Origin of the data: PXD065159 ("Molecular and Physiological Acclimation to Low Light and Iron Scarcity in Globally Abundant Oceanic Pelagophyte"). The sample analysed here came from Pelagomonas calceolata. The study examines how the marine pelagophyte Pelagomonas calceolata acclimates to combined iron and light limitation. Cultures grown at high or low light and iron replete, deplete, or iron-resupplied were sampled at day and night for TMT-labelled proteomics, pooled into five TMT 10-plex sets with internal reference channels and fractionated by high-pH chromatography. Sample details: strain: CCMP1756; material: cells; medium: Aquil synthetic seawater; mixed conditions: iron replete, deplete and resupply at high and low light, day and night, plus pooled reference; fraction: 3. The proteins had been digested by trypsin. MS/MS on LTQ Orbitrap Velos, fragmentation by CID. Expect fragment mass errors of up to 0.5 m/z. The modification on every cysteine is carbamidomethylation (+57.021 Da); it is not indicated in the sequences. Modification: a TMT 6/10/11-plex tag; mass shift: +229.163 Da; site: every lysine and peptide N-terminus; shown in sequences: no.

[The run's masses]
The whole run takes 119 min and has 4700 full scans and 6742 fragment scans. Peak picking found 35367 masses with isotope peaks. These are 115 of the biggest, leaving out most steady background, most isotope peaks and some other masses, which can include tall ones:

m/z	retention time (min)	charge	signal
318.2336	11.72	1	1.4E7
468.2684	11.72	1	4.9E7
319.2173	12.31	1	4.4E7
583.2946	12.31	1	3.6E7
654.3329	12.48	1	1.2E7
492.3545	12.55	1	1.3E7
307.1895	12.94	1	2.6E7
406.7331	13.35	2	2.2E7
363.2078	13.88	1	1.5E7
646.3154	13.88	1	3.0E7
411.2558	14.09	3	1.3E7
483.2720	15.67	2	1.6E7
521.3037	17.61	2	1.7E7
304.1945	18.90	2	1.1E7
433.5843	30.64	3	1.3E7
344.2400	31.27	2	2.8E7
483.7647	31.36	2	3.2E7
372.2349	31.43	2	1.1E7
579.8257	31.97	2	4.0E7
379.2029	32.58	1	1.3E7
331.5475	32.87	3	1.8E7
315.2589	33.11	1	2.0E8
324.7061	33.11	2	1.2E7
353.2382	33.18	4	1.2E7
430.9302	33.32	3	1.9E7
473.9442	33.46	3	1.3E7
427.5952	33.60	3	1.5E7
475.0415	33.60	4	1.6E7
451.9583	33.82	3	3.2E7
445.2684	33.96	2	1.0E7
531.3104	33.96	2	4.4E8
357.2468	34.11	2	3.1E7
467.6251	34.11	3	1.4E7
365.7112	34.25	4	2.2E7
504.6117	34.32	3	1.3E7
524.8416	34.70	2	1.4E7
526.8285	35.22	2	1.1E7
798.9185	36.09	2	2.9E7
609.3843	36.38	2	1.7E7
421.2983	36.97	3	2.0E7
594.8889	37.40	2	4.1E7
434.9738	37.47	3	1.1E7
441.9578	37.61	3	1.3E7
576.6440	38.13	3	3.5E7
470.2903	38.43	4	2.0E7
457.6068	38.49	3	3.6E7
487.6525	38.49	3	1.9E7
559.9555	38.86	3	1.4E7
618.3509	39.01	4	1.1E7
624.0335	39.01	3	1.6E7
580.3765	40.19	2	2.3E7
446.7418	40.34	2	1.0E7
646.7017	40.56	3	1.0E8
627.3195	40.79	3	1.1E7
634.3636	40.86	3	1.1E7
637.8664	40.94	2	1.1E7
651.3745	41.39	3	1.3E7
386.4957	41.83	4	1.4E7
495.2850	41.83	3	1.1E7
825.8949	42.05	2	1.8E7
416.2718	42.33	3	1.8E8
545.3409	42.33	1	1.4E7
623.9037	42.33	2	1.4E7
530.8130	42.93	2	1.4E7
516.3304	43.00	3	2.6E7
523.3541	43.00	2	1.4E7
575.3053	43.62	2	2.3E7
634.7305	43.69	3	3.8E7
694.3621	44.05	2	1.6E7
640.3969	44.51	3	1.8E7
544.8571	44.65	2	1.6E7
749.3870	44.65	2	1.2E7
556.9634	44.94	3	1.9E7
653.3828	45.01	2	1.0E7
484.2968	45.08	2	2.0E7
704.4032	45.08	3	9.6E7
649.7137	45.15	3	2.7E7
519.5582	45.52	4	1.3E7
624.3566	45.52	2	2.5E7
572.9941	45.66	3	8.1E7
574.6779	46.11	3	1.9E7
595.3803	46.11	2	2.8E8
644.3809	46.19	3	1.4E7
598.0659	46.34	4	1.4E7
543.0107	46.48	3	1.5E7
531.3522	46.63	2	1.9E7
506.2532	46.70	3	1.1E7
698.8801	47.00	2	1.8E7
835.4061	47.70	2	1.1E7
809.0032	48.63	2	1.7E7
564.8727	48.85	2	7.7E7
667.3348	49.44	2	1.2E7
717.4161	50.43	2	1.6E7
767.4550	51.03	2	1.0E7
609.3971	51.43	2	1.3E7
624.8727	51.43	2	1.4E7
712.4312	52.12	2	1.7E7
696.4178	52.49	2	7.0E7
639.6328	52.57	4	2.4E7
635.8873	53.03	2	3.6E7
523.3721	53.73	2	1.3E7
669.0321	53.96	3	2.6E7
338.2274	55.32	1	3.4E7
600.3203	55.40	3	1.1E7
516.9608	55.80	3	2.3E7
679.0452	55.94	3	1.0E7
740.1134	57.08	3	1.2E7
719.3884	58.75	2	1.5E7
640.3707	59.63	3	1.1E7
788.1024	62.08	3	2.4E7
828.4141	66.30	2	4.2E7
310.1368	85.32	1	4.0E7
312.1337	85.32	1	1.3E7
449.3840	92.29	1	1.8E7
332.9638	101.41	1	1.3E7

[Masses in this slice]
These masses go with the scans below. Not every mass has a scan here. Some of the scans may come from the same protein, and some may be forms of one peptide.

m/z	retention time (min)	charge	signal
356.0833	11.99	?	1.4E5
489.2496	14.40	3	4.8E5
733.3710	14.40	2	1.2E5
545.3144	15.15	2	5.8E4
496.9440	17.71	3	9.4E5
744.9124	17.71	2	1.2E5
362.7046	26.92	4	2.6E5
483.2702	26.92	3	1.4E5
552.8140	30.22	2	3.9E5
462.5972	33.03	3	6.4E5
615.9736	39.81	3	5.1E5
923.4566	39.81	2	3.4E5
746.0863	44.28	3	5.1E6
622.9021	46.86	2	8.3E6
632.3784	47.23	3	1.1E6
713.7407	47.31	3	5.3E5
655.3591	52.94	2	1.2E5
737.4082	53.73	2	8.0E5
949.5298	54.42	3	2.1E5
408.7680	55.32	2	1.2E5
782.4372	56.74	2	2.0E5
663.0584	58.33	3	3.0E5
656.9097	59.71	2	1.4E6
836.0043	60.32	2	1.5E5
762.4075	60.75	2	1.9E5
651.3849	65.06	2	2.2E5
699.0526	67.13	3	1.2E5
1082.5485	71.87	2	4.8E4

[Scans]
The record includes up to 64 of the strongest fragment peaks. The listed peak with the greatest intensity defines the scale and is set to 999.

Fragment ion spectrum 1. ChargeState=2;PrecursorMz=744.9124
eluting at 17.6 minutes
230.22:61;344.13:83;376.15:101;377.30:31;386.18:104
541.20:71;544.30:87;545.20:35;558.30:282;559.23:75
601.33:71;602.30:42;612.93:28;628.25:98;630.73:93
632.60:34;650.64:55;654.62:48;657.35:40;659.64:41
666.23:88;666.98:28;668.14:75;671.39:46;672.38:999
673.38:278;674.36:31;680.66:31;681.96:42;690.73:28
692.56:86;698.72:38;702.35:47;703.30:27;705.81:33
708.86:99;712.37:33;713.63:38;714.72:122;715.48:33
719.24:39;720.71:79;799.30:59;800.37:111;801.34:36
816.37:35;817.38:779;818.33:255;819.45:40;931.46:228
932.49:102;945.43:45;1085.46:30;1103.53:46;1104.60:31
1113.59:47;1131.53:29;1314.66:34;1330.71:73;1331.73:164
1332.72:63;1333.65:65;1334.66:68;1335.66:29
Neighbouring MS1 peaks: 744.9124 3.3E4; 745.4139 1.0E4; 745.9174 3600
Assigned peaks: y1 +K at 376.15 | y3 +PA at 544.30 | y4 +G at 601.33 | y5 +A at 672.38 | y8 +SGD at 931.46 | y10 +GD at 1103.53 | b1 +R at 386.18 | b3 +GD at 558.30 | b5 +SG at 702.35 | b6 +D at 817.38 | b8 +AG at 945.43 | b10 +PA at 1113.59 | b3-NH3 at 541.20 | b4-NH3 at 628.25 | b6-H2O at 799.30 | b6-NH3 at 800.37 | y1 M+1 at 377.30 | y3 M+1 at 545.20 | b3 M+1 at 559.23 | y5 M+1 at 673.38 | b5 M+1 at 703.30 | b6-NH3 M+1 at 801.34 | b6 M+1 at 818.33 | y8 M+1 at 932.49 | y10 M+1 at 1104.60
Proposed peptide: RGDSGDAGPAK, near certain, 99%
From: W2 domain-containing protein (PECAL_6P11520, A0A8J2T1S9)

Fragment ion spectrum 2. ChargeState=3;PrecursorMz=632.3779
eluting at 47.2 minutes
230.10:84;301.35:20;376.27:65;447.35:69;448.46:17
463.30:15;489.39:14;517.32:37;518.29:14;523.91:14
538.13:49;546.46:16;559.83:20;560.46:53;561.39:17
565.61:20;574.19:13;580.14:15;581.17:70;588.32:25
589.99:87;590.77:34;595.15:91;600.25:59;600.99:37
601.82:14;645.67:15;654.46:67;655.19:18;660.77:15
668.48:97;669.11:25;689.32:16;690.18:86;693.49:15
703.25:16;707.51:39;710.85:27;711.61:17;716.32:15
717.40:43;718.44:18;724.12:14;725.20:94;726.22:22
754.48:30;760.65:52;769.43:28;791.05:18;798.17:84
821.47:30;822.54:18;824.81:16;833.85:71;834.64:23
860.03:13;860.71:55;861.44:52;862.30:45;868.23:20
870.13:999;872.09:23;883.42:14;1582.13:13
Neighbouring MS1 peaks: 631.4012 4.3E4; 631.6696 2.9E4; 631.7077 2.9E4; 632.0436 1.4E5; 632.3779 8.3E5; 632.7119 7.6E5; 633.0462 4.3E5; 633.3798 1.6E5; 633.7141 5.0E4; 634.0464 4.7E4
Assigned peaks: y1 +K at 376.27 | y2 +A at 447.35 | y3 +L at 560.46 | y4 +F at 707.51 | y5 +N at 821.47 | y6++ +K at 589.99 | y7++ +E at 654.46 | y8++ +A at 690.18 | y9++ +E at 754.48 | y10++ +S at 798.17 | b3 +ASE at 517.32 | b4 +A at 588.32 | b5 +E at 717.40 | b6++ +K at 538.13 | b7++ +N at 595.15 | b8++ +F at 668.48 | b9++ +L at 725.20 | b10++ +A at 760.65 | y2 M+1 at 448.46 | b3 M+1 at 518.29 | y3 M+1 at 561.39 | b5 M+1 at 718.44 | y5 M+1 at 822.54
Proposed peptide: ASEAEKNFLAK, near certain, 99%
From: RRM domain-containing protein (PECAL_1P25770, A0A8J2S7C3)

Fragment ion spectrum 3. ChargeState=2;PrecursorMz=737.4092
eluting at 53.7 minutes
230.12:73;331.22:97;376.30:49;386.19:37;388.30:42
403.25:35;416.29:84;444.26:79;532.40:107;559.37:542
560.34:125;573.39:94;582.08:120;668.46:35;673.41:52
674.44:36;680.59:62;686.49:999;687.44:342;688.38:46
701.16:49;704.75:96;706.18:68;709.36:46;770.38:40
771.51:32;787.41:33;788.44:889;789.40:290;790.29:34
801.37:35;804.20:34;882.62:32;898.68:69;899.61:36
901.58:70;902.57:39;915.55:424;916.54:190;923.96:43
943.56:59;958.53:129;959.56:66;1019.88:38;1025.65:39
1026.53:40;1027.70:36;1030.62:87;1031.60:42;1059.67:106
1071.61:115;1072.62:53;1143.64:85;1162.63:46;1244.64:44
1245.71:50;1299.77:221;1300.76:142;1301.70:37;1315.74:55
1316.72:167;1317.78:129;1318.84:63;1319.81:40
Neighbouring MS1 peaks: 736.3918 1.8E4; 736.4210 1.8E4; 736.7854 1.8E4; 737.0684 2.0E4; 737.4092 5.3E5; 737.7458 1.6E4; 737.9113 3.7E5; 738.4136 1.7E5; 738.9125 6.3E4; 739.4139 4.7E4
Assigned peaks: y3 +IDR at 403.25 | y5 +GI at 573.39 | y6 +I at 686.49 | y8 +ND at 915.55 | y9 +D at 1030.62 | y10 +I at 1143.64 | b1 +T at 331.22 | b2 +I at 444.26 | b3 +D at 559.37 | b4 +N at 673.41 | b5 +D at 788.44 | b6 +I at 901.58 | b7 +G at 958.53 | b8 +I at 1071.61 | b10 +ID at 1299.77 | y3-NH3 at 386.19 | y6-H2O at 668.46 | b5-H2O at 770.38 | a2 at 416.29 | b3 M+1 at 560.34 | y6 M+1 at 687.44 | b5 M+1 at 789.40 | b6 M+1 at 902.57 | y8 M+1 at 916.54 | b7 M+1 at 959.56 | y9 M+1 at 1031.60 | b8 M+1 at 1072.62 | b10 M+1 at 1300.76
Proposed peptide: TIDNDIGIIDR, near certain, 99%
From: Phosphofructokinase domain-containing protein (PCAL00307_LOCUS5754, A0A6S8SG03)

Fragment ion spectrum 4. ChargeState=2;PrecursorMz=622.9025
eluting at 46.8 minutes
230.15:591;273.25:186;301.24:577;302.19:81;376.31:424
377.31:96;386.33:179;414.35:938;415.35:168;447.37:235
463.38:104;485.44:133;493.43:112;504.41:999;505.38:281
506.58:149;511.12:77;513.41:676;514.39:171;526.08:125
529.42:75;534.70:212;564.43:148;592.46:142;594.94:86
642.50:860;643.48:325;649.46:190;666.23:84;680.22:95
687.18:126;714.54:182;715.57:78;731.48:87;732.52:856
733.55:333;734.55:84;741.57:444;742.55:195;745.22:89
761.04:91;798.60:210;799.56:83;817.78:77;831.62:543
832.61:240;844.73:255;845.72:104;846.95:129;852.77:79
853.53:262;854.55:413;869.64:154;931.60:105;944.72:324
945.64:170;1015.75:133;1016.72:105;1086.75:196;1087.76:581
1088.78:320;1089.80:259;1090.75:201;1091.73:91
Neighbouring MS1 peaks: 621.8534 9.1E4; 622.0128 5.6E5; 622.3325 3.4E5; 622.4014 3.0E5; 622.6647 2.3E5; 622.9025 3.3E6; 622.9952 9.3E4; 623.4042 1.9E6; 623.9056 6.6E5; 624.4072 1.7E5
Assigned peaks: y1 +K at 376.31 | y2 +A at 447.37 | y3 +G at 504.41 | y5 +EV at 732.52 | y6 +V at 831.62 | y7 +L at 944.72 | b1 +A at 301.24 | b2 +L at 414.35 | b3 +V at 513.41 | b4 +E at 642.50 | b5 +V at 741.57 | b6 +G at 798.60 | b7 +A at 869.64 | y5-H2O at 714.54 | a1 at 273.25 | a2 at 386.33 | a3 at 485.44 | y1 M+1 at 377.31 | b2 M+1 at 415.35 | y3 M+1 at 505.38 | b3 M+1 at 514.39 | b4 M+1 at 643.48 | y5 M+1 at 733.55 | b5 M+1 at 742.55 | b6 M+1 at 799.56 | y6 M+1 at 832.61 | y7 M+1 at 945.64
Proposed peptide: ALVEVGAK, near certain, 99%
From: S1 motif domain-containing protein (PECAL_5P09600, A0A8J2SXA4)

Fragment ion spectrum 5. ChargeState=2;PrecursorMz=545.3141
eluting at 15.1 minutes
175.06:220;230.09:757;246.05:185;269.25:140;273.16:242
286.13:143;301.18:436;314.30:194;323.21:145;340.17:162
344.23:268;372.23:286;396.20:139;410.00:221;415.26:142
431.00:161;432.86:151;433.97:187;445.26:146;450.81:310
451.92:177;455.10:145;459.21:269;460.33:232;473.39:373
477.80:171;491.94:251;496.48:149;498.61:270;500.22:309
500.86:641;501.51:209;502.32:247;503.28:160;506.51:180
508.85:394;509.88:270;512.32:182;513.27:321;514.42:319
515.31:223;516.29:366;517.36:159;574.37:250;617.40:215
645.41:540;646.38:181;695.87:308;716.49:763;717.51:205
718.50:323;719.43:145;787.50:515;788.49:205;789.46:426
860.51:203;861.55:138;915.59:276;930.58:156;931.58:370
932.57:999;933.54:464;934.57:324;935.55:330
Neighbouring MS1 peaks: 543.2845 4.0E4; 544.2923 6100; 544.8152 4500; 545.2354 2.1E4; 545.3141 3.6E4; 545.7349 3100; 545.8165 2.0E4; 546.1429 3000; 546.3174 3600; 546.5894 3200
Assigned peaks: y1 +R at 175.06 | y4 +AAQ at 445.26 | y5 +A at 516.29 | y6 +T at 617.40 | y7 +T at 718.50 | y8 +A at 789.46 | b1 +A at 301.18 | b2 +A at 372.23 | b3 +T at 473.39 | b4 +T at 574.37 | b5 +A at 645.41 | b6 +A at 716.49 | b7 +A at 787.50 | b8 +Q at 915.59 | a1 at 273.16 | a2 at 344.23 | y5 M+1 at 517.36 | b5 M+1 at 646.38 | b6 M+1 at 717.51 | y7 M+1 at 719.43 | b7 M+1 at 788.49
Proposed peptide: AATTAAAQR, near certain, 99%
From: Uncharacterized protein (PECAL_5P15070, A0A8J2T0G0)

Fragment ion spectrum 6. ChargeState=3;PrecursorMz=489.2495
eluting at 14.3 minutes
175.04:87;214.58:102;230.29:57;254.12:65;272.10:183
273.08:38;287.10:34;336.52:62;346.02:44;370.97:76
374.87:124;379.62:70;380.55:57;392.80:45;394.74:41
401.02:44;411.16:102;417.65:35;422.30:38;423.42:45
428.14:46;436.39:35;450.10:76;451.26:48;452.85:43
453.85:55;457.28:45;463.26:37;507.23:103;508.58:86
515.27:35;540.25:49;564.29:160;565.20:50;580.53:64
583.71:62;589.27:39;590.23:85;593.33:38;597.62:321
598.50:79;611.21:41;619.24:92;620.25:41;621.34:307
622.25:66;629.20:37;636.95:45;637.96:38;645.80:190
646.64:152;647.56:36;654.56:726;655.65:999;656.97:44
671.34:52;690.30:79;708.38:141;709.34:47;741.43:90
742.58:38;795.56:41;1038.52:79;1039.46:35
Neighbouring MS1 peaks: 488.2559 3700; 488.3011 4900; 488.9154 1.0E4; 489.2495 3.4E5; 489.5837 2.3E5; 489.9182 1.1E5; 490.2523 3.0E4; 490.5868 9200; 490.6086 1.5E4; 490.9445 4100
Assigned peaks: y1 +R at 175.04 | y2 +P at 272.10 | y3++ +R at 214.58 | y6 +GGE at 671.34 | y11++ at 508.58 | y12++ +Y at 590.23 | b1 +G at 287.10 | b3 +YG at 507.23 | b4 +G at 564.29 | b5 +G at 621.34 | b6 +S at 708.38 | b10 at 1038.52 | b11++ +R at 597.62 | y3-NH3 at 411.16 | y4-NH3 at 540.25 | y7-NH3 at 741.43 | b6-H2O at 690.30 | a2 at 422.30 | a5 at 593.33 | b4 M+1 at 565.20 | b5 M+1 at 622.25 | b6 M+1 at 709.34 | y7-NH3 M+1 at 742.58 | b10 M+1 at 1039.46
Proposed peptide: GYGGGSSGGERPR, near certain, 99%
From: W2 domain-containing protein (PECAL_6P11520, A0A8J2T1S9)

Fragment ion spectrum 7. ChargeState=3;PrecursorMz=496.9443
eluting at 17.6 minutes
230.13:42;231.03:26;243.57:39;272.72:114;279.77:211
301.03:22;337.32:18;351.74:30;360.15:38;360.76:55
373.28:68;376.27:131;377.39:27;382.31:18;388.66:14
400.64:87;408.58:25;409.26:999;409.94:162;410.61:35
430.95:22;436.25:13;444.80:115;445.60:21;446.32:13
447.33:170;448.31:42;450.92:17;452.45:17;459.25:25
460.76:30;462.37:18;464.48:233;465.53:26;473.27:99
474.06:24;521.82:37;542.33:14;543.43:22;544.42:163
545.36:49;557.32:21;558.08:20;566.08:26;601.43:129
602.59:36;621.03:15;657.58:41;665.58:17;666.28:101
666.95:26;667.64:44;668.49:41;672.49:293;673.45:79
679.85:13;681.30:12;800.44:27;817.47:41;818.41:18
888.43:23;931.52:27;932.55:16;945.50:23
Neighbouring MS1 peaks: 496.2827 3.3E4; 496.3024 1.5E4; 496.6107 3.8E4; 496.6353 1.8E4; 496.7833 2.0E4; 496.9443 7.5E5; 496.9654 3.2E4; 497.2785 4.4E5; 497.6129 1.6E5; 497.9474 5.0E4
Same neutral mass as scan 1, at another charge and at about the same time. Recurring here: that scan's b6, b8, y1, y3, y4, y5 and y8.
Assigned peaks: y1 +K at 376.27 | y2 +A at 447.33 | y3 +P at 544.42 | y3++ at 272.72 | y4 +G at 601.43 | y5 +A at 672.49 | y8 +SGD at 931.52 | b3++ +RGD at 279.77 | b5++ +SG at 351.74 | b6 +D at 817.47 | b6++ at 409.26 | b7 +A at 888.43 | b7++ at 444.80 | b8 +G at 945.50 | b8++ at 473.27 | b9++ +P at 521.82 | b10++ +A at 557.32 | b6-NH3 at 800.44 | b8-H2O++ at 464.48 | b6-H2O++ or b6-NH3++ at 400.64 | y1 M+1 at 377.39 | y2 M+1 at 448.31 | y3 M+1 at 545.36 | y4 M+1 at 602.59 | y5 M+1 at 673.45 | b6 M+1 at 818.41 | y8 M+1 at 932.55
Proposed peptide: RGDSGDAGPAK, near certain, 99%
From: W2 domain-containing protein (PECAL_6P11520, A0A8J2T1S9)

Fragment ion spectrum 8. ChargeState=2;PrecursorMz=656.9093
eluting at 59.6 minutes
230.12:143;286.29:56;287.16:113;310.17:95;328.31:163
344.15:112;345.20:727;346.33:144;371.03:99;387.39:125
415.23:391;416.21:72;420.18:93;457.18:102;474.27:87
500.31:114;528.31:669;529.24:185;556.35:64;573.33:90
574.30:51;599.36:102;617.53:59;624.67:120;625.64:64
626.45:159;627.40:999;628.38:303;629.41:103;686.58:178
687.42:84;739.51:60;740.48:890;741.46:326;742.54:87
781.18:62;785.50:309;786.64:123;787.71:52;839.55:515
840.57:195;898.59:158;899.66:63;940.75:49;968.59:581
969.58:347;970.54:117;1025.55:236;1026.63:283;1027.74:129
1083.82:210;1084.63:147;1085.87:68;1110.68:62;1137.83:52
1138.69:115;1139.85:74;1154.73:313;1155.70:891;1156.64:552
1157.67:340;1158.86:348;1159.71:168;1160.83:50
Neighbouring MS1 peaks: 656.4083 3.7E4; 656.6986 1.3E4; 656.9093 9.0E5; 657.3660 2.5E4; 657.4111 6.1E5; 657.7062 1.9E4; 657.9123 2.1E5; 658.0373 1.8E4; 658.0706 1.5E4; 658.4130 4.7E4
Assigned peaks: y3 +GLR at 345.20 | y4 +E at 474.27 | y5 +V at 573.33 | y7 +VL at 785.50 | y8 +I at 898.59 | y9 +A at 969.58 | y10 +G at 1026.63 | b1 +G at 287.16 | b2 +G at 344.15 | b3 +A at 415.23 | b4 +I at 528.31 | b5 +V at 627.40 | b6 +L at 740.48 | b7 +V at 839.55 | b8 +E at 968.59 | b9 +G at 1025.55 | b10 +L at 1138.69 | y4-NH3 at 457.18 | y5-NH3 at 556.35 | a3 at 387.39 | a4 at 500.31 | a5 at 599.36 | a10 at 1110.68 | b3 M+1 at 416.21 | b4 M+1 at 529.24 | b5 M+1 at 628.38 | b6 M+1 at 741.46 | y7 M+1 at 786.64 | b7 M+1 at 840.57 | y8 M+1 at 899.66 | y9 M+1 at 970.54 | y10 M+1 at 1027.74 | b10 M+1 at 1139.85
Proposed peptide: GGAIVLVEGLR, near certain, 99%
From: S1 motif domain-containing protein (PECAL_5P09600, A0A8J2SXA4)

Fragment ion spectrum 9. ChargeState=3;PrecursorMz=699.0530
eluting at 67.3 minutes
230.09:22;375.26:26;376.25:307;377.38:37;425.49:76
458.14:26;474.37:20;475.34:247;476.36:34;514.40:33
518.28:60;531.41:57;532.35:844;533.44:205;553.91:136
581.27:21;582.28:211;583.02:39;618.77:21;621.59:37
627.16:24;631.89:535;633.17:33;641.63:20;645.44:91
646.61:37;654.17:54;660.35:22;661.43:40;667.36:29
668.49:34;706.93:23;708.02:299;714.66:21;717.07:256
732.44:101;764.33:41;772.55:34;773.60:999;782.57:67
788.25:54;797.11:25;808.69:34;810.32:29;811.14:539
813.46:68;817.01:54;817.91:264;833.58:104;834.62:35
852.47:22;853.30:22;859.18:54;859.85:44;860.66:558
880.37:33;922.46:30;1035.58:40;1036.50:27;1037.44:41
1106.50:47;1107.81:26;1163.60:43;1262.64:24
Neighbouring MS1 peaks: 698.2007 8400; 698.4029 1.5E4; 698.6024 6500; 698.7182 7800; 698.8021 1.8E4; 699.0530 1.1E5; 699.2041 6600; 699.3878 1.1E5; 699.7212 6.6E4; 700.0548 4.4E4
Assigned peaks: y1 +K at 376.25 | y2 +V at 475.34 | y3 +G at 532.35 | y4 +L at 645.44 | y5 +S at 732.44 | y6 +T at 833.58 | b4 at 764.33 | b6 +SA at 922.46 | b7 +L at 1035.58 | b8 +A at 1106.50 | b8++ at 553.91 | b9 +G at 1163.60 | b9++ at 582.28 | b10 +V at 1262.64 | b10++ at 631.89 | b13++ +TSL at 782.57 | b14++ +G at 811.14 | b15++ +V at 860.66 | y3-H2O at 514.40 | b12-H2O++ at 717.07 | b13-H2O++ at 773.60 | y1 M+1 at 377.38 | y2 M+1 at 476.36 | y3 M+1 at 533.44 | y4 M+1 at 646.61 | y6 M+1 at 834.62 | b7 M+1 at 1036.50
Proposed peptide: WMCGSALAGVTSLGVK, near certain, 99%
From: Uncharacterized protein (PECAL_3P14360, A0A8J2WJS6)

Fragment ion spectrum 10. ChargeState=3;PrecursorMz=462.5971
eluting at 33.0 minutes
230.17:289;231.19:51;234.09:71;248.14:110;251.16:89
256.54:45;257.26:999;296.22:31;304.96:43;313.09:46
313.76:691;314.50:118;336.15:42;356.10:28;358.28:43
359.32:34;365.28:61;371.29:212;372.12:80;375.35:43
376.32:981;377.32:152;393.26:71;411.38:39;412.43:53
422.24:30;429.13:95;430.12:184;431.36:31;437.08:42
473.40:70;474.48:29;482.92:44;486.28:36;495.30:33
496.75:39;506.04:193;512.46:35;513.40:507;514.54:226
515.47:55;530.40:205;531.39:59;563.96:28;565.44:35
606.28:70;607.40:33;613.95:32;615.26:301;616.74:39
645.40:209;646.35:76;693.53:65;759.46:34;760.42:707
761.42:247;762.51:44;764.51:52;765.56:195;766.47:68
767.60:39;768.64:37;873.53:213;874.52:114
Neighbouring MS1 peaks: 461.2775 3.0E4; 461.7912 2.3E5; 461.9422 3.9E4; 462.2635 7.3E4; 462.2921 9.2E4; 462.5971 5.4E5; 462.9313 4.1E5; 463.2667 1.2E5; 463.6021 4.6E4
Assigned peaks: y1 +K at 376.32 | y2 +H at 513.40 | y3++ +I at 313.76 | y4++ +D at 371.29 | y4+++ at 248.14 | y5++ +D at 429.13 | b3++ +GAT at 230.17 | b4 +A at 530.40 | b5 +D at 645.40 | b6 +D at 760.42 | b7 +I at 873.53 | b8++ or y7-H2O++ at 506.04 | y1 M+1 at 377.32 | y2 M+1 at 514.54 | b4 M+1 at 531.39 | b5 M+1 at 646.35 | b6 M+1 at 761.42 | b7 M+1 at 874.52
Proposed peptide: GATADDIHK, near certain, 99%
From: RRM domain-containing protein (PECAL_1P25770, A0A8J2S7C3)

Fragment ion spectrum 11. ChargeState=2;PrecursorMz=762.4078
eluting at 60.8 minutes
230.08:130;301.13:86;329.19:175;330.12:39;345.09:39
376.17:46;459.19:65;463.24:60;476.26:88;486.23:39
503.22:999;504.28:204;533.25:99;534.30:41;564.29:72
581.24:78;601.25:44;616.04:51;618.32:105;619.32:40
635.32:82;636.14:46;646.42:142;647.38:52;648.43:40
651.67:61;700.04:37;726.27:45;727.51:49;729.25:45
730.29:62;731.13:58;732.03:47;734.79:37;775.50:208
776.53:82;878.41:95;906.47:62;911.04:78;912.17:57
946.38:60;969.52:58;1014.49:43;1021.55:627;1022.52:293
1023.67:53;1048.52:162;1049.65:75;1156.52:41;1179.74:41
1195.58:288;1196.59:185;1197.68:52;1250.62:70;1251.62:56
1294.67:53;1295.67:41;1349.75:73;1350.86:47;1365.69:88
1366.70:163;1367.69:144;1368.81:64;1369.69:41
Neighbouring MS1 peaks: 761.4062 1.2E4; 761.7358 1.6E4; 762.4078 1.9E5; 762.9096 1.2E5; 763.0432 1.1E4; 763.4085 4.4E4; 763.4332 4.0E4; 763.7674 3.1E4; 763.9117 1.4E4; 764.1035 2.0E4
Assigned peaks: y3 +AVR at 345.09 | y5 +TG at 503.22 | y6 +D at 618.32 | y8 +EM at 878.41 | y10 +GL at 1048.52 | y11 +F at 1195.58 | b1 +V at 329.19 | b2 +F at 476.26 | b3 +G at 533.25 | b4 +L at 646.42 | b5 +E at 775.50 | b6 +M at 906.47 | b7 +D at 1021.55 | b9 +TG at 1179.74 | b10 +A at 1250.62 | b11 +V at 1349.75 | y5-NH3 at 486.23 | y6-NH3 at 601.25 | y5 M+1 at 504.28 | b3 M+1 at 534.30 | y6 M+1 at 619.32 | b4 M+1 at 647.38 | b5 M+1 at 776.53 | b7 M+1 at 1022.52 | y10 M+1 at 1049.65 | y11 M+1 at 1196.59 | b10 M+1 at 1251.62 | b11 M+1 at 1350.86
Proposed peptide: VFGLEMDTGAVR, near certain, 99%
From: ER membrane protein complex subunit 1 (PCAL00307_LOCUS7998, A0A7S3ZSI7)

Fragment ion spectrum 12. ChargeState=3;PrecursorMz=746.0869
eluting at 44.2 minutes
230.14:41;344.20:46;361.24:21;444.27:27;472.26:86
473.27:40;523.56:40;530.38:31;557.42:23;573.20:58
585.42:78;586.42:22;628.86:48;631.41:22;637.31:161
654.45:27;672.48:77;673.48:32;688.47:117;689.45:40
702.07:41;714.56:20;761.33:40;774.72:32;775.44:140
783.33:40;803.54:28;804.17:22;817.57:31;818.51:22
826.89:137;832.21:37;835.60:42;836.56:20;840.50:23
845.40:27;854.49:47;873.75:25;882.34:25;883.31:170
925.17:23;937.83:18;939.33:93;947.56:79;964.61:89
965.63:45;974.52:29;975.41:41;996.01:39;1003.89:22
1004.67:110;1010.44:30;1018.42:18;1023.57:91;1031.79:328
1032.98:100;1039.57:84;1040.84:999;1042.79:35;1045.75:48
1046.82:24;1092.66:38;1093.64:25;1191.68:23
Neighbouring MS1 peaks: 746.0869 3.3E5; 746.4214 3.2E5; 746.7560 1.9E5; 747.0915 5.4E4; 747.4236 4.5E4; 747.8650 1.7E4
Assigned peaks: y5 at 530.38 | y6 +T at 631.41 | y7 +G at 688.47 | y8 +K at 1045.75 | y8++ at 523.56 | y10++ +QV at 637.31 | y13++ +SYE at 826.89 | y14++ +L at 883.31 | b1 +N at 344.20 | b2 +Q at 472.26 | b3 +L at 585.42 | b4 +S at 672.48 | b5 +Y at 835.60 | b6 +E at 964.61 | b7 +Q at 1092.66 | b8 +V at 1191.68 | b9++ +K at 775.44 | b10++ +G at 803.54 | b13++ +TGL at 939.33 | b15++ +AN at 1031.79 | b4-H2O at 654.45 | a2 at 444.27 | a3 at 557.42 | b3 M+1 at 586.42 | b4 M+1 at 673.48 | y7 M+1 at 689.45 | b5 M+1 at 836.56 | y8 M+1 at 1046.82 | b7 M+1 at 1093.64
Proposed peptide: NQLSYEQVKGTGLANR, near certain, 99%
From: Oxygen-evolving enhancer protein (PCAL00307_LOCUS11208, A0A7S3ZVY1)

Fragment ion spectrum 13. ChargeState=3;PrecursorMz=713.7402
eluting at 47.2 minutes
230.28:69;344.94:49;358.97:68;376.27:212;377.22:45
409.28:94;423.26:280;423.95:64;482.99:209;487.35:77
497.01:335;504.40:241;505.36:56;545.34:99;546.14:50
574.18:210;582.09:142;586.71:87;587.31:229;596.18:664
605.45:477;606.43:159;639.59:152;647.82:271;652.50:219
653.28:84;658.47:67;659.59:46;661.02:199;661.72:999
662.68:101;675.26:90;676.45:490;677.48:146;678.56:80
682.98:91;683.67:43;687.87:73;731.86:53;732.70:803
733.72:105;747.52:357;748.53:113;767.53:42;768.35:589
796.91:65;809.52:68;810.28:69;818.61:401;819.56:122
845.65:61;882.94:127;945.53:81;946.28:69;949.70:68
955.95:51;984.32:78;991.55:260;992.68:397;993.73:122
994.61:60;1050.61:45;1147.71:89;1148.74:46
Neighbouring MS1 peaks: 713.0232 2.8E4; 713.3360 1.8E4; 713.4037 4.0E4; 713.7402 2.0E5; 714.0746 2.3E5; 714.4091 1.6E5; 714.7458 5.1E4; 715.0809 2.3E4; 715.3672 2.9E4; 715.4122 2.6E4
Assigned peaks: y1 +K at 376.27 | y2 +Q at 504.40 | y3 +T at 605.45 | y4 +A at 676.45 | y5 +A at 747.52 | y7 +MA at 949.70 | y8 +T at 1050.61 | y9 +P at 1147.71 | y10++ +F at 647.82 | b2++ +KE at 358.97 | b3 +E at 845.65 | b3++ at 423.26 | b4 +F at 992.68 | b4++ at 497.01 | b5++ +P at 545.34 | b6++ +T at 596.18 | b7++ +M at 661.72 | b9++ +AA at 732.70 | b10++ +A at 768.35 | b12++ +TQ at 882.94 | y2-NH3 at 487.35 | y4-H2O at 658.47 | b7-H2O++ at 652.50 | b11-H2O++ at 809.52 | b11++ or y6 at 818.61 | y1 M+1 at 377.22 | y2 M+1 at 505.36 | y3 M+1 at 606.43 | y4 M+1 at 677.48 | y5 M+1 at 748.53 | b4 M+1 at 993.73 | y9 M+1 at 1148.74
Proposed peptide: KEEFPTMAAATQK, near certain, 99%
From: W2 domain-containing protein (PECAL_6P11520, A0A8J2T1S9)

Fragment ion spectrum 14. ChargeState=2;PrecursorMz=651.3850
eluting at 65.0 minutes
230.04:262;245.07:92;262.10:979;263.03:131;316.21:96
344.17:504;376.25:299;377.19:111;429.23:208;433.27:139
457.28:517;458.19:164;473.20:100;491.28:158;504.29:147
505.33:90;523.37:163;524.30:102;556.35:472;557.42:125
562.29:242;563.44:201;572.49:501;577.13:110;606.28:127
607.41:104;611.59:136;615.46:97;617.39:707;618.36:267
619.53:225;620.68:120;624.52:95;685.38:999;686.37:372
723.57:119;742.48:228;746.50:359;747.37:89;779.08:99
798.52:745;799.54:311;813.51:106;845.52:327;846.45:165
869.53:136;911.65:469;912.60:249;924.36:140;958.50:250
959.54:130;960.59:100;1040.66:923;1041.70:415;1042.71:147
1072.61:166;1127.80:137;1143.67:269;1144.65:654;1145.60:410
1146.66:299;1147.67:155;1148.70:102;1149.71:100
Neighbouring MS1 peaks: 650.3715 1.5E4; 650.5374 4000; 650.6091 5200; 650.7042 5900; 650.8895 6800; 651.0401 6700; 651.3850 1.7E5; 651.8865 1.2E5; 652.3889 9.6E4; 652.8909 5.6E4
Assigned peaks: y2 +SR at 262.10 | y4 +LE at 504.29 | y5 +I at 617.39 | y6 +E at 746.50 | y7 +V at 845.52 | y8 +L at 958.50 | b1 +N at 344.17 | b2 +L at 457.28 | b3 +V at 556.35 | b4 +E at 685.38 | b5 +I at 798.52 | b6 +L at 911.65 | b7 +E at 1040.66 | b8 +S at 1127.80 | a1 at 316.21 | a2 at 429.23 | b2 M+1 at 458.19 | b3 M+1 at 557.42 | y5 M+1 at 618.36 | b4 M+1 at 686.37 | y6 M+1 at 747.37 | b5 M+1 at 799.54 | y7 M+1 at 846.45 | b6 M+1 at 912.60 | y8 M+1 at 959.54 | b7 M+1 at 1041.70
Proposed peptide: NLVEILESR, near certain, 99%
From: Phosphofructokinase domain-containing protein (PCAL00307_LOCUS5754, A0A6S8SG03)

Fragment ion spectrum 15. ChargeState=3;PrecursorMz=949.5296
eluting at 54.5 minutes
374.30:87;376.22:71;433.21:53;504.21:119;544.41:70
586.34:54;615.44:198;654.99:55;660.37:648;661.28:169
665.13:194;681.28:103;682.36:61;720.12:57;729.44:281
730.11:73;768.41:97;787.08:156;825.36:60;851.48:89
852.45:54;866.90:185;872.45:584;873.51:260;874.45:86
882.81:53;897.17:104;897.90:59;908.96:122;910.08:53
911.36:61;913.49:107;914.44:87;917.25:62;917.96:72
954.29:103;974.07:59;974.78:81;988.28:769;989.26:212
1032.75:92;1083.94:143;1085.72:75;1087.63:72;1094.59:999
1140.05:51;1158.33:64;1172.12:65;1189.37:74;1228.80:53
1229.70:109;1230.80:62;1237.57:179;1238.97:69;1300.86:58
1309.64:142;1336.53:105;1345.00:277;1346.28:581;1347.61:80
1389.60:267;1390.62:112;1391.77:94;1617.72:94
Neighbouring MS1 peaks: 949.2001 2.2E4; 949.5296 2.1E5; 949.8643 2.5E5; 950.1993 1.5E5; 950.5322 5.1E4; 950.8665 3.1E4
Assigned peaks: y1 +K at 376.22 | y2 +G at 433.21 | y3 +A at 504.21 | y5 +GV at 660.37 | y7 +PD at 872.45 | y8 +K at 1229.70 | y8++ at 615.44 | y9++ +V at 665.13 | y10++ +E at 729.44 | y11++ +D at 787.08 | y12++ +E at 851.48 | y16++ at 1083.94 | y17++ +I at 1140.05 | y19++ +PP at 1237.57 | b2 +SG at 374.30 | b5 +PPI at 681.28 | b6 +S at 768.41 | b11 at 1389.60 | b13 +EV at 1617.72 | b14++ +K at 988.28 | b18++ at 1172.12 | y4-NH3 at 586.34 | b7-H2O at 913.49 | y5 M+1 at 661.28 | y7 M+1 at 873.51 | y8 M+1 at 1230.80 | b11 M+1 at 1390.62
Proposed peptide: SGPPISYTIEDEVKPDGVAGK, near certain, 99%
From: Uncharacterized protein (PECAL_3P14360, A0A8J2WJS6)

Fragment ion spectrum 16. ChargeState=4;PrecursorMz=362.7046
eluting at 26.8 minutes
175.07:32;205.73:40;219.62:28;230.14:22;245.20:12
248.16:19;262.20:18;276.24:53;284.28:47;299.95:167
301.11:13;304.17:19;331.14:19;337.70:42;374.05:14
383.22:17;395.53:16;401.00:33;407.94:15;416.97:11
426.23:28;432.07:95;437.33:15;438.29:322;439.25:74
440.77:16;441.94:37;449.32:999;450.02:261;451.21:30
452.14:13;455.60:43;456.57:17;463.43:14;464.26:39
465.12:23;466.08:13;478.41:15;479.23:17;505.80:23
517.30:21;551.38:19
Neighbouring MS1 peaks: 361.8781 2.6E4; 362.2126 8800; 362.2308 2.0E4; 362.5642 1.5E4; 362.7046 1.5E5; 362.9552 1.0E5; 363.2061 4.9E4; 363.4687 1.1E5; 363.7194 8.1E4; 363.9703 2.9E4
Assigned peaks: y1 +R at 175.07 | y3 +QE at 432.07 | y7++ at 449.32 | y7+++ at 299.95 | y8++ +I at 505.80 | b2 +AH at 438.29 | b2++ at 219.62 | b3++ +I at 276.24 | b2 M+1 at 439.25
Proposed peptide: AHIPDRPQER, near certain, 99%
From: W2 domain-containing protein (PECAL_6P11520, A0A8J2T1S9)

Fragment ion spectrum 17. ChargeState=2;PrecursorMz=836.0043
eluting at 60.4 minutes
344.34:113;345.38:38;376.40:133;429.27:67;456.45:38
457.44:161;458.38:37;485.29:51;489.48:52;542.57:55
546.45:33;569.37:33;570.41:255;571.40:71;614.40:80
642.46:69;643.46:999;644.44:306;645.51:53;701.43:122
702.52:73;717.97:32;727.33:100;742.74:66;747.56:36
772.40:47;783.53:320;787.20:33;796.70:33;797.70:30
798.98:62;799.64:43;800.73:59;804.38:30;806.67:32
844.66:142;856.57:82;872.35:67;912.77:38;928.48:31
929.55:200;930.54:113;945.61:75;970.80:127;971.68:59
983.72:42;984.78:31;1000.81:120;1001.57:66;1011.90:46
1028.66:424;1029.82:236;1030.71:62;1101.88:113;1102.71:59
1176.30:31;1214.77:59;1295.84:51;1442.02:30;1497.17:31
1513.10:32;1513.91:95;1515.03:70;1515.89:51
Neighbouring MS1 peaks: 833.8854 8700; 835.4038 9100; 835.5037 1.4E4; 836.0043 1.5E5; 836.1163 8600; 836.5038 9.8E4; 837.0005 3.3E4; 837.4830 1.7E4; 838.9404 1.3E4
Assigned peaks: y1 +K at 376.40 | y2 +L at 489.48 | y3 +G at 546.45 | y4 +P at 643.46 | y6 +GV at 799.64 | y7 +G at 856.57 | y8 +N at 970.80 | y9 +M at 1101.88 | y10 +L at 1214.77 | b1 +N at 344.34 | b2 +L at 457.44 | b3 +L at 570.41 | b4 +M at 701.43 | b7 +NGG at 929.55 | b8 +V at 1028.66 | b11 +PGL at 1295.84 | a6 at 844.66 | b2 M+1 at 458.38 | b3 M+1 at 571.40 | y4 M+1 at 644.44 | b4 M+1 at 702.52 | b7 M+1 at 930.54 | y8 M+1 at 971.68 | b8 M+1 at 1029.82 | y9 M+1 at 1102.71
Proposed peptide: NLLMNGGVPGLK, near certain, 99%
From: DNA topoisomerase (ATP-hydrolyzing) (PECAL_6P00910, A0A8J2SW58)

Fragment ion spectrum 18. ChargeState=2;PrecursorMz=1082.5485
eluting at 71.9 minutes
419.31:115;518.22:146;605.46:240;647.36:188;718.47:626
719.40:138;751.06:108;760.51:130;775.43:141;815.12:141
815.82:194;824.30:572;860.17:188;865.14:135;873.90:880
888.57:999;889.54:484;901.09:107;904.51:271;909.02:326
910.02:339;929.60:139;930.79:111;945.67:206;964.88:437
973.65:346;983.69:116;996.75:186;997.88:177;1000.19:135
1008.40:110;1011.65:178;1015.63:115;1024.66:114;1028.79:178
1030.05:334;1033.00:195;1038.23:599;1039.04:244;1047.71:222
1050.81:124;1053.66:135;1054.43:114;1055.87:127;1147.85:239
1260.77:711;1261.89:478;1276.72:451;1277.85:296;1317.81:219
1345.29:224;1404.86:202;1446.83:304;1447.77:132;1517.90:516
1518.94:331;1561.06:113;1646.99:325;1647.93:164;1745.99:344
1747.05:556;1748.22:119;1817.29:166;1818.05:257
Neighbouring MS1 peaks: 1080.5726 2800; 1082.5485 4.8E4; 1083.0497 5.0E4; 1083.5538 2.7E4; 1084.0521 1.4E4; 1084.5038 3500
Assigned peaks: y4 at 419.31 | y5 +V at 518.22 | y6 +E at 647.36 | y7 +L at 760.51 | y9 +GS at 904.51 | y13 at 1276.72 | y15 +GL at 1446.83 | b3 +EM[Oxidation]V at 605.46 | b4 +L at 718.47 | b5 +G at 775.43 | b6 +L at 888.57 | b7 +G at 945.67 | b10 +DSL at 1260.77 | b11 +G at 1317.81 | b12 +S at 1404.86 | b13 +L at 1517.90 | b14 +E at 1646.99 | b15 +V at 1745.99 | b4 M+1 at 719.40 | b6 M+1 at 889.54 | b10 M+1 at 1261.89 | y13 M+1 at 1277.85 | y15 M+1 at 1447.77 | b13 M+1 at 1518.94 | b14 M+1 at 1647.93
Proposed peptide: EM[Oxidation]VLGLGDSLGSLEVAEEA, near certain, 99%
From: S1 motif domain-containing protein (PECAL_5P09600, A0A8J2SXA4)

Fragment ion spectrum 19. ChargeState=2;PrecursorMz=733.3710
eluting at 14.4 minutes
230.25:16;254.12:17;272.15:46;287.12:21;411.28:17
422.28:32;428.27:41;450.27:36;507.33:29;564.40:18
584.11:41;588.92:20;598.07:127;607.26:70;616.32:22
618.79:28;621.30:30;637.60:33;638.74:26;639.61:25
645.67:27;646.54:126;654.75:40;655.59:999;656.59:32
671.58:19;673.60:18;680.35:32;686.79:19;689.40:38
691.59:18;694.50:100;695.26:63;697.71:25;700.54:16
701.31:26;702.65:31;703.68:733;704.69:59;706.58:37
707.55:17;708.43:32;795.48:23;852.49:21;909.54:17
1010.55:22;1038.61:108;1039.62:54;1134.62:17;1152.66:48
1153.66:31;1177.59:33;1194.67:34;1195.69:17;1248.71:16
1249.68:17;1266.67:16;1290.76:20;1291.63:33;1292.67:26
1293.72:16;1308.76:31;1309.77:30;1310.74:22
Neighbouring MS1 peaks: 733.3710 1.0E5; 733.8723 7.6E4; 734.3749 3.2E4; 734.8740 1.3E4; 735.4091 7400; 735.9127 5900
The same neutral mass as scan 6, in a different charge state and at about the same time. Shared peaks include scan 6's b1, b3, b5, b6, b10, b11++ and y2.
Assigned peaks: y2 +PR at 272.15 | y3 +R at 428.27 | b1 +G at 287.12 | b2 +Y at 450.27 | b3 +G at 507.33 | b5 +GG at 621.30 | b6 +S at 708.43 | b7 +S at 795.48 | b8 +G at 852.49 | b10 +GE at 1038.61 | b11 +R at 1194.67 | b11++ at 598.07 | b12 +P at 1291.63 | b12++ at 646.54 | b11-NH3 at 1177.59 | a2 at 422.28 | a6 at 680.35 | a10 at 1010.55 | b10 M+1 at 1039.62 | b11 M+1 at 1195.69 | b12 M+1 at 1292.67
Proposed peptide: GYGGGSSGGERPR, near certain, 99%
From: W2 domain-containing protein (PECAL_6P11520, A0A8J2T1S9)

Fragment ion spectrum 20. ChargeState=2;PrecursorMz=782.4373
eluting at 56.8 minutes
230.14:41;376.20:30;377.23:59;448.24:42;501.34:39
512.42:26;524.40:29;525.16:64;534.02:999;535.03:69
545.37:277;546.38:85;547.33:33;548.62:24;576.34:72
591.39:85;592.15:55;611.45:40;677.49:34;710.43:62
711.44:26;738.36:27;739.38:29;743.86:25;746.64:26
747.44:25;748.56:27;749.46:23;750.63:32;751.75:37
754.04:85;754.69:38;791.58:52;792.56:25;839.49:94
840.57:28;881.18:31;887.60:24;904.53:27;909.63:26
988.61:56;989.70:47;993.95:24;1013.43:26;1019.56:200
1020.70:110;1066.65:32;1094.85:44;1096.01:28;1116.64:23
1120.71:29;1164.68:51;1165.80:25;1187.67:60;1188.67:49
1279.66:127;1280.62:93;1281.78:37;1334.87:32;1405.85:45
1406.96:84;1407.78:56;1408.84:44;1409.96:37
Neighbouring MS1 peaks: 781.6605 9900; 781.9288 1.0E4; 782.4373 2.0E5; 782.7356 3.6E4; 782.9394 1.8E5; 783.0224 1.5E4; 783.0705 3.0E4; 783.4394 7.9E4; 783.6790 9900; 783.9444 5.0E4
Assigned peaks: y5 at 545.37 | y9 at 988.61 | y10 +Q at 1116.64 | y11 +A at 1187.67 | b1 +F at 377.23 | b2 +A at 448.24 | b3 +Q at 576.34 | b4 +T at 677.49 | b5 +N at 791.58 | b6 +L at 904.53 | b7 +D at 1019.56 | b8 +T at 1120.71 | y5 M+1 at 546.38 | b5 M+1 at 792.56 | b7 M+1 at 1020.70 | y11 M+1 at 1188.67
Proposed peptide: FAQTNLDTVIGR, near certain, 99%
From: DUF676 domain-containing protein (PECAL_4P20770, A0A8J2WP39)

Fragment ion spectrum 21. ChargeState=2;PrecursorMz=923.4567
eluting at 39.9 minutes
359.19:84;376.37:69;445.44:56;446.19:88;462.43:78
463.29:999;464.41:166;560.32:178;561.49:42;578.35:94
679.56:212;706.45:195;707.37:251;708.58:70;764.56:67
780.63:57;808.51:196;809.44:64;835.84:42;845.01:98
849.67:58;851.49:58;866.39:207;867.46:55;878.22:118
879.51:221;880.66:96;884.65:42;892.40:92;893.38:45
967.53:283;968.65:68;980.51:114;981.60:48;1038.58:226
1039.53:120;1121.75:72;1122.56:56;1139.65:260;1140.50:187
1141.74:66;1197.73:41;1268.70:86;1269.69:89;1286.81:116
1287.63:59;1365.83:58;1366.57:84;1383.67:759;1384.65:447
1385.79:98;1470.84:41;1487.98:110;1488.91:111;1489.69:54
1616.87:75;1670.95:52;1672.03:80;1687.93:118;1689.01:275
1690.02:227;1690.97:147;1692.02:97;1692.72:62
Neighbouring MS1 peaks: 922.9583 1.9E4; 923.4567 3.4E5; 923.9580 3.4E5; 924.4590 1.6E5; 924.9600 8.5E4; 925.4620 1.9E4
Assigned peaks: y1 +K at 376.37 | y2 +S at 463.29 | y3 +D at 578.35 | y5 +GA at 706.45 | y6 +C at 866.39 | y7 +T at 967.53 | y8 +A at 1038.58 | y9 +T at 1139.65 | y10 +F at 1286.81 | b1 +E at 359.19 | b2 +S at 446.19 | b3 +N at 560.32 | b4 +F at 707.37 | b5 +T at 808.51 | b6 +A at 879.51 | b7 +T at 980.51 | b9 +CG at 1197.73 | b11 +AD at 1383.67 | y2-H2O at 445.44 | y9-H2O at 1121.75 | y10-NH3 at 1269.69 | b11-NH3 at 1366.57 | a6 at 851.49 | b10 or y10-H2O at 1268.70 | y2 M+1 at 464.41 | b3 M+1 at 561.49 | b5 M+1 at 809.44 | y6 M+1 at 867.46 | b6 M+1 at 880.66 | y7 M+1 at 968.65 | b7 M+1 at 981.60 | y8 M+1 at 1039.53 | y10 M+1 at 1287.63 | b11 M+1 at 1384.65
Proposed peptide: ESNFTATCGADSK, near certain, 99%
From: Uncharacterized protein (PECAL_3P14360, A0A8J2WJS6)

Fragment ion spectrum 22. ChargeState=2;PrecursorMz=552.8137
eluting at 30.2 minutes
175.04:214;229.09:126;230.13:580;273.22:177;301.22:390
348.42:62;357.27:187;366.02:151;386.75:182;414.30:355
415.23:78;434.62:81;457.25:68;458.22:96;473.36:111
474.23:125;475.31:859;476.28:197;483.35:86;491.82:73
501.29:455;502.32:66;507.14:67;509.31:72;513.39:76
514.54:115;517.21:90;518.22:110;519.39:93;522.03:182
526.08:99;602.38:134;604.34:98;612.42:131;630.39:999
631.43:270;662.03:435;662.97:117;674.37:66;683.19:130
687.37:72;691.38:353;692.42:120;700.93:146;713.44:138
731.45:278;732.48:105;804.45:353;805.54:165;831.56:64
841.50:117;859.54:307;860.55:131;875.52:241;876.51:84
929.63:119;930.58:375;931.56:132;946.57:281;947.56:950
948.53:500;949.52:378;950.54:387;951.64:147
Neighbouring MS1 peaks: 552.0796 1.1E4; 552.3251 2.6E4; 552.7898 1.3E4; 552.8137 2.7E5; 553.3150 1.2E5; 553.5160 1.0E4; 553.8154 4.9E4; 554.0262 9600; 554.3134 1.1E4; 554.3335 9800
Assigned peaks: y1 +R at 175.04 | y4 +TQA at 475.31 | y5 +E at 604.34 | y6 +S at 691.38 | y7 +L at 804.45 | b1 +A at 301.22 | b2 +L at 414.30 | b3 +S at 501.29 | b4 +E at 630.39 | b5 +T at 731.45 | b6 +Q at 859.54 | b7 +A at 930.58 | y3-NH3 at 357.27 | y4-H2O at 457.25 | y4-NH3 at 458.22 | y6-NH3 at 674.37 | b3-H2O at 483.35 | b4-H2O at 612.42 | b5-H2O at 713.44 | b6-H2O at 841.50 | a1 at 273.22 | a3 at 473.36 | a4 at 602.38 | a6 at 831.56 | b2 M+1 at 415.23 | y4 M+1 at 476.28 | b3 M+1 at 502.32 | b4 M+1 at 631.43 | y6 M+1 at 692.42 | b5 M+1 at 732.48 | y7 M+1 at 805.54 | b6 M+1 at 860.55 | b7 M+1 at 931.56
Proposed peptide: ALSETQAR, near certain, 99%
From: DNA topoisomerase (ATP-hydrolyzing) (PECAL_6P00910, A0A8J2SW58)

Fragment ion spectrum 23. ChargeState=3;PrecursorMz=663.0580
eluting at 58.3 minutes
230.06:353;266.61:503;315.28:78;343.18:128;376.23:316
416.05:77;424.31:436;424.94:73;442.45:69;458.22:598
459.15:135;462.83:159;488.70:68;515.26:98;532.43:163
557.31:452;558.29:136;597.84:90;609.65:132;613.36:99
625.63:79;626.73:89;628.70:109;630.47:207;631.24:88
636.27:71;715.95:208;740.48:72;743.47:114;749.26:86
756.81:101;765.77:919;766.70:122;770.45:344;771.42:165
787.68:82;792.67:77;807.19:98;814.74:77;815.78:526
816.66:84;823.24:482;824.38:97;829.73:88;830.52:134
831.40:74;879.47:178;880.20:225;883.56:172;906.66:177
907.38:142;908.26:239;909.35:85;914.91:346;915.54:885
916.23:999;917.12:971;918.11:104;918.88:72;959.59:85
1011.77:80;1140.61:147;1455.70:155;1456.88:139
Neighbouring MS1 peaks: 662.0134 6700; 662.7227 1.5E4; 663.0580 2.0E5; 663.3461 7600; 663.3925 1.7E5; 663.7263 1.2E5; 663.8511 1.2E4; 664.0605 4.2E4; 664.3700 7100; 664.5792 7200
Assigned peaks: y1 +K at 376.23 | y2 +R at 532.43 | y2++ at 266.61 | y5++ +SLD at 424.31 | y6++ +E at 488.70 | y8++ +LQ at 609.65 | y10++ +VN at 715.95 | y11++ +V at 765.77 | y12++ +D at 823.24 | b1 +L at 343.18 | b2 +D at 458.22 | b3 +V at 557.31 | b5 +VN at 770.45 | b6 +L at 883.56 | b6++ at 442.45 | b7 +Q at 1011.77 | b8 +E at 1140.61 | b11 +SLD at 1455.70 | y2-NH3 at 515.26 | y4-NH3 at 743.47 | y5-NH3 at 830.52 | a1 at 315.28 | b2 M+1 at 459.15 | b3 M+1 at 558.29 | b5 M+1 at 771.42 | y5-NH3 M+1 at 831.40 | b11 M+1 at 1456.88
Proposed peptide: LDVVNLQESLDRK, near certain, 99%
From: Uncharacterized protein (PECAL_6P20190, A0A8J2T3N5)

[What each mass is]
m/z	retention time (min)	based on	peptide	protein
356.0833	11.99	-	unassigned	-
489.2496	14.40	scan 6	GYGGGSSGGERPR	W2 domain-containing protein (A0A8J2T1S9)
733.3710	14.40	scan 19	GYGGGSSGGERPR	W2 domain-containing protein (A0A8J2T1S9)
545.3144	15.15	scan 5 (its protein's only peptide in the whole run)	AATTAAAQR	Uncharacterized protein (A0A8J2T0G0) (rests on one peptide)
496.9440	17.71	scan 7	RGDSGDAGPAK	W2 domain-containing protein (A0A8J2T1S9)
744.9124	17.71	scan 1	RGDSGDAGPAK	W2 domain-containing protein (A0A8J2T1S9)
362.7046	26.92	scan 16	AHIPDRPQER	W2 domain-containing protein (A0A8J2T1S9)
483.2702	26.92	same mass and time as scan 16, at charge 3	AHIPDRPQER	W2 domain-containing protein (A0A8J2T1S9)
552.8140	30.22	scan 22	ALSETQAR	DNA topoisomerase (ATP-hydrolyzing) (A0A8J2SW58)
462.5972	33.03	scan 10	GATADDIHK	RRM domain-containing protein (A0A8J2S7C3)
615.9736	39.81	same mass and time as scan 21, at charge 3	ESNFTATCGADSK	Uncharacterized protein (A0A8J2WJS6)
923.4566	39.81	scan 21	ESNFTATCGADSK	Uncharacterized protein (A0A8J2WJS6)
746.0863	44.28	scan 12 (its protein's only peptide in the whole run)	NQLSYEQVKGTGLANR	Oxygen-evolving enhancer protein (A0A7S3ZVY1) (rests on one peptide)
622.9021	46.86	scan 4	ALVEVGAK	S1 motif domain-containing protein (A0A8J2SXA4)
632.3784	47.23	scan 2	ASEAEKNFLAK	RRM domain-containing protein (A0A8J2S7C3)
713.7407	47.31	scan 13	KEEFPTMAAATQK	W2 domain-containing protein (A0A8J2T1S9)
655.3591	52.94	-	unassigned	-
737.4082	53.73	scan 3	TIDNDIGIIDR	Phosphofructokinase domain-containing protein (A0A6S8SG03)
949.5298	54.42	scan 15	SGPPISYTIEDEVKPDGVAGK	Uncharacterized protein (A0A8J2WJS6)
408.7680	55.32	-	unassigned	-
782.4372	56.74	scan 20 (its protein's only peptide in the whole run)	FAQTNLDTVIGR	DUF676 domain-containing protein (A0A8J2WP39) (rests on one peptide)
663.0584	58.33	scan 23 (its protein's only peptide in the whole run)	LDVVNLQESLDRK	Uncharacterized protein (A0A8J2T3N5) (rests on one peptide)
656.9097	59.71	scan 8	GGAIVLVEGLR	S1 motif domain-containing protein (A0A8J2SXA4)
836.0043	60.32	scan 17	NLLMNGGVPGLK	DNA topoisomerase (ATP-hydrolyzing) (A0A8J2SW58)
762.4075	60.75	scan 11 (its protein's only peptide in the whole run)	VFGLEMDTGAVR	ER membrane protein complex subunit 1 (A0A7S3ZSI7) (rests on one peptide)
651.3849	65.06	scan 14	NLVEILESR	Phosphofructokinase domain-containing protein (A0A6S8SG03)
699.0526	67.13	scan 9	WMCGSALAGVTSLGVK	Uncharacterized protein (A0A8J2WJS6)
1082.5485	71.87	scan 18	EM[Oxidation]VLGLGDSLGSLEVAEEA	S1 motif domain-containing protein (A0A8J2SXA4)

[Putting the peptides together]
- Scans 1, 6, 7, 13, 16 and 19: 4 peptides of W2 domain-containing protein (PECAL_6P11520, A0A8J2T1S9). These scans cover residues 24-33, 112-124, 130-140 and 237-249 of its 486 residues.
- Scans 2 and 10: 2 peptides of RRM domain-containing protein (PECAL_1P25770, A0A8J2S7C3). These scans cover residues 93-101 and 192-202 of its 448 residues.
- Scans 3 and 14: 2 peptides of Phosphofructokinase domain-containing protein (PCAL00307_LOCUS5754, A0A6S8SG03). These scans cover residues 122-130 and 231-241 of its 483 residues.
- Scans 4, 8 and 18: 3 peptides of S1 motif domain-containing protein (PECAL_5P09600, A0A8J2SXA4). These scans cover residues 132-139, 220-230 and 402-420 of its 420 residues.
- Scans 9, 15 and 21: 3 peptides of Uncharacterized protein (PECAL_3P14360, A0A8J2WJS6). These scans cover residues 96-116, 173-185 and 271-286 of its 329 residues.
- Scans 17 and 22: 2 peptides of DNA topoisomerase (ATP-hydrolyzing) (PECAL_6P00910, A0A8J2SW58). These scans cover residues 474-493 of its 888 residues.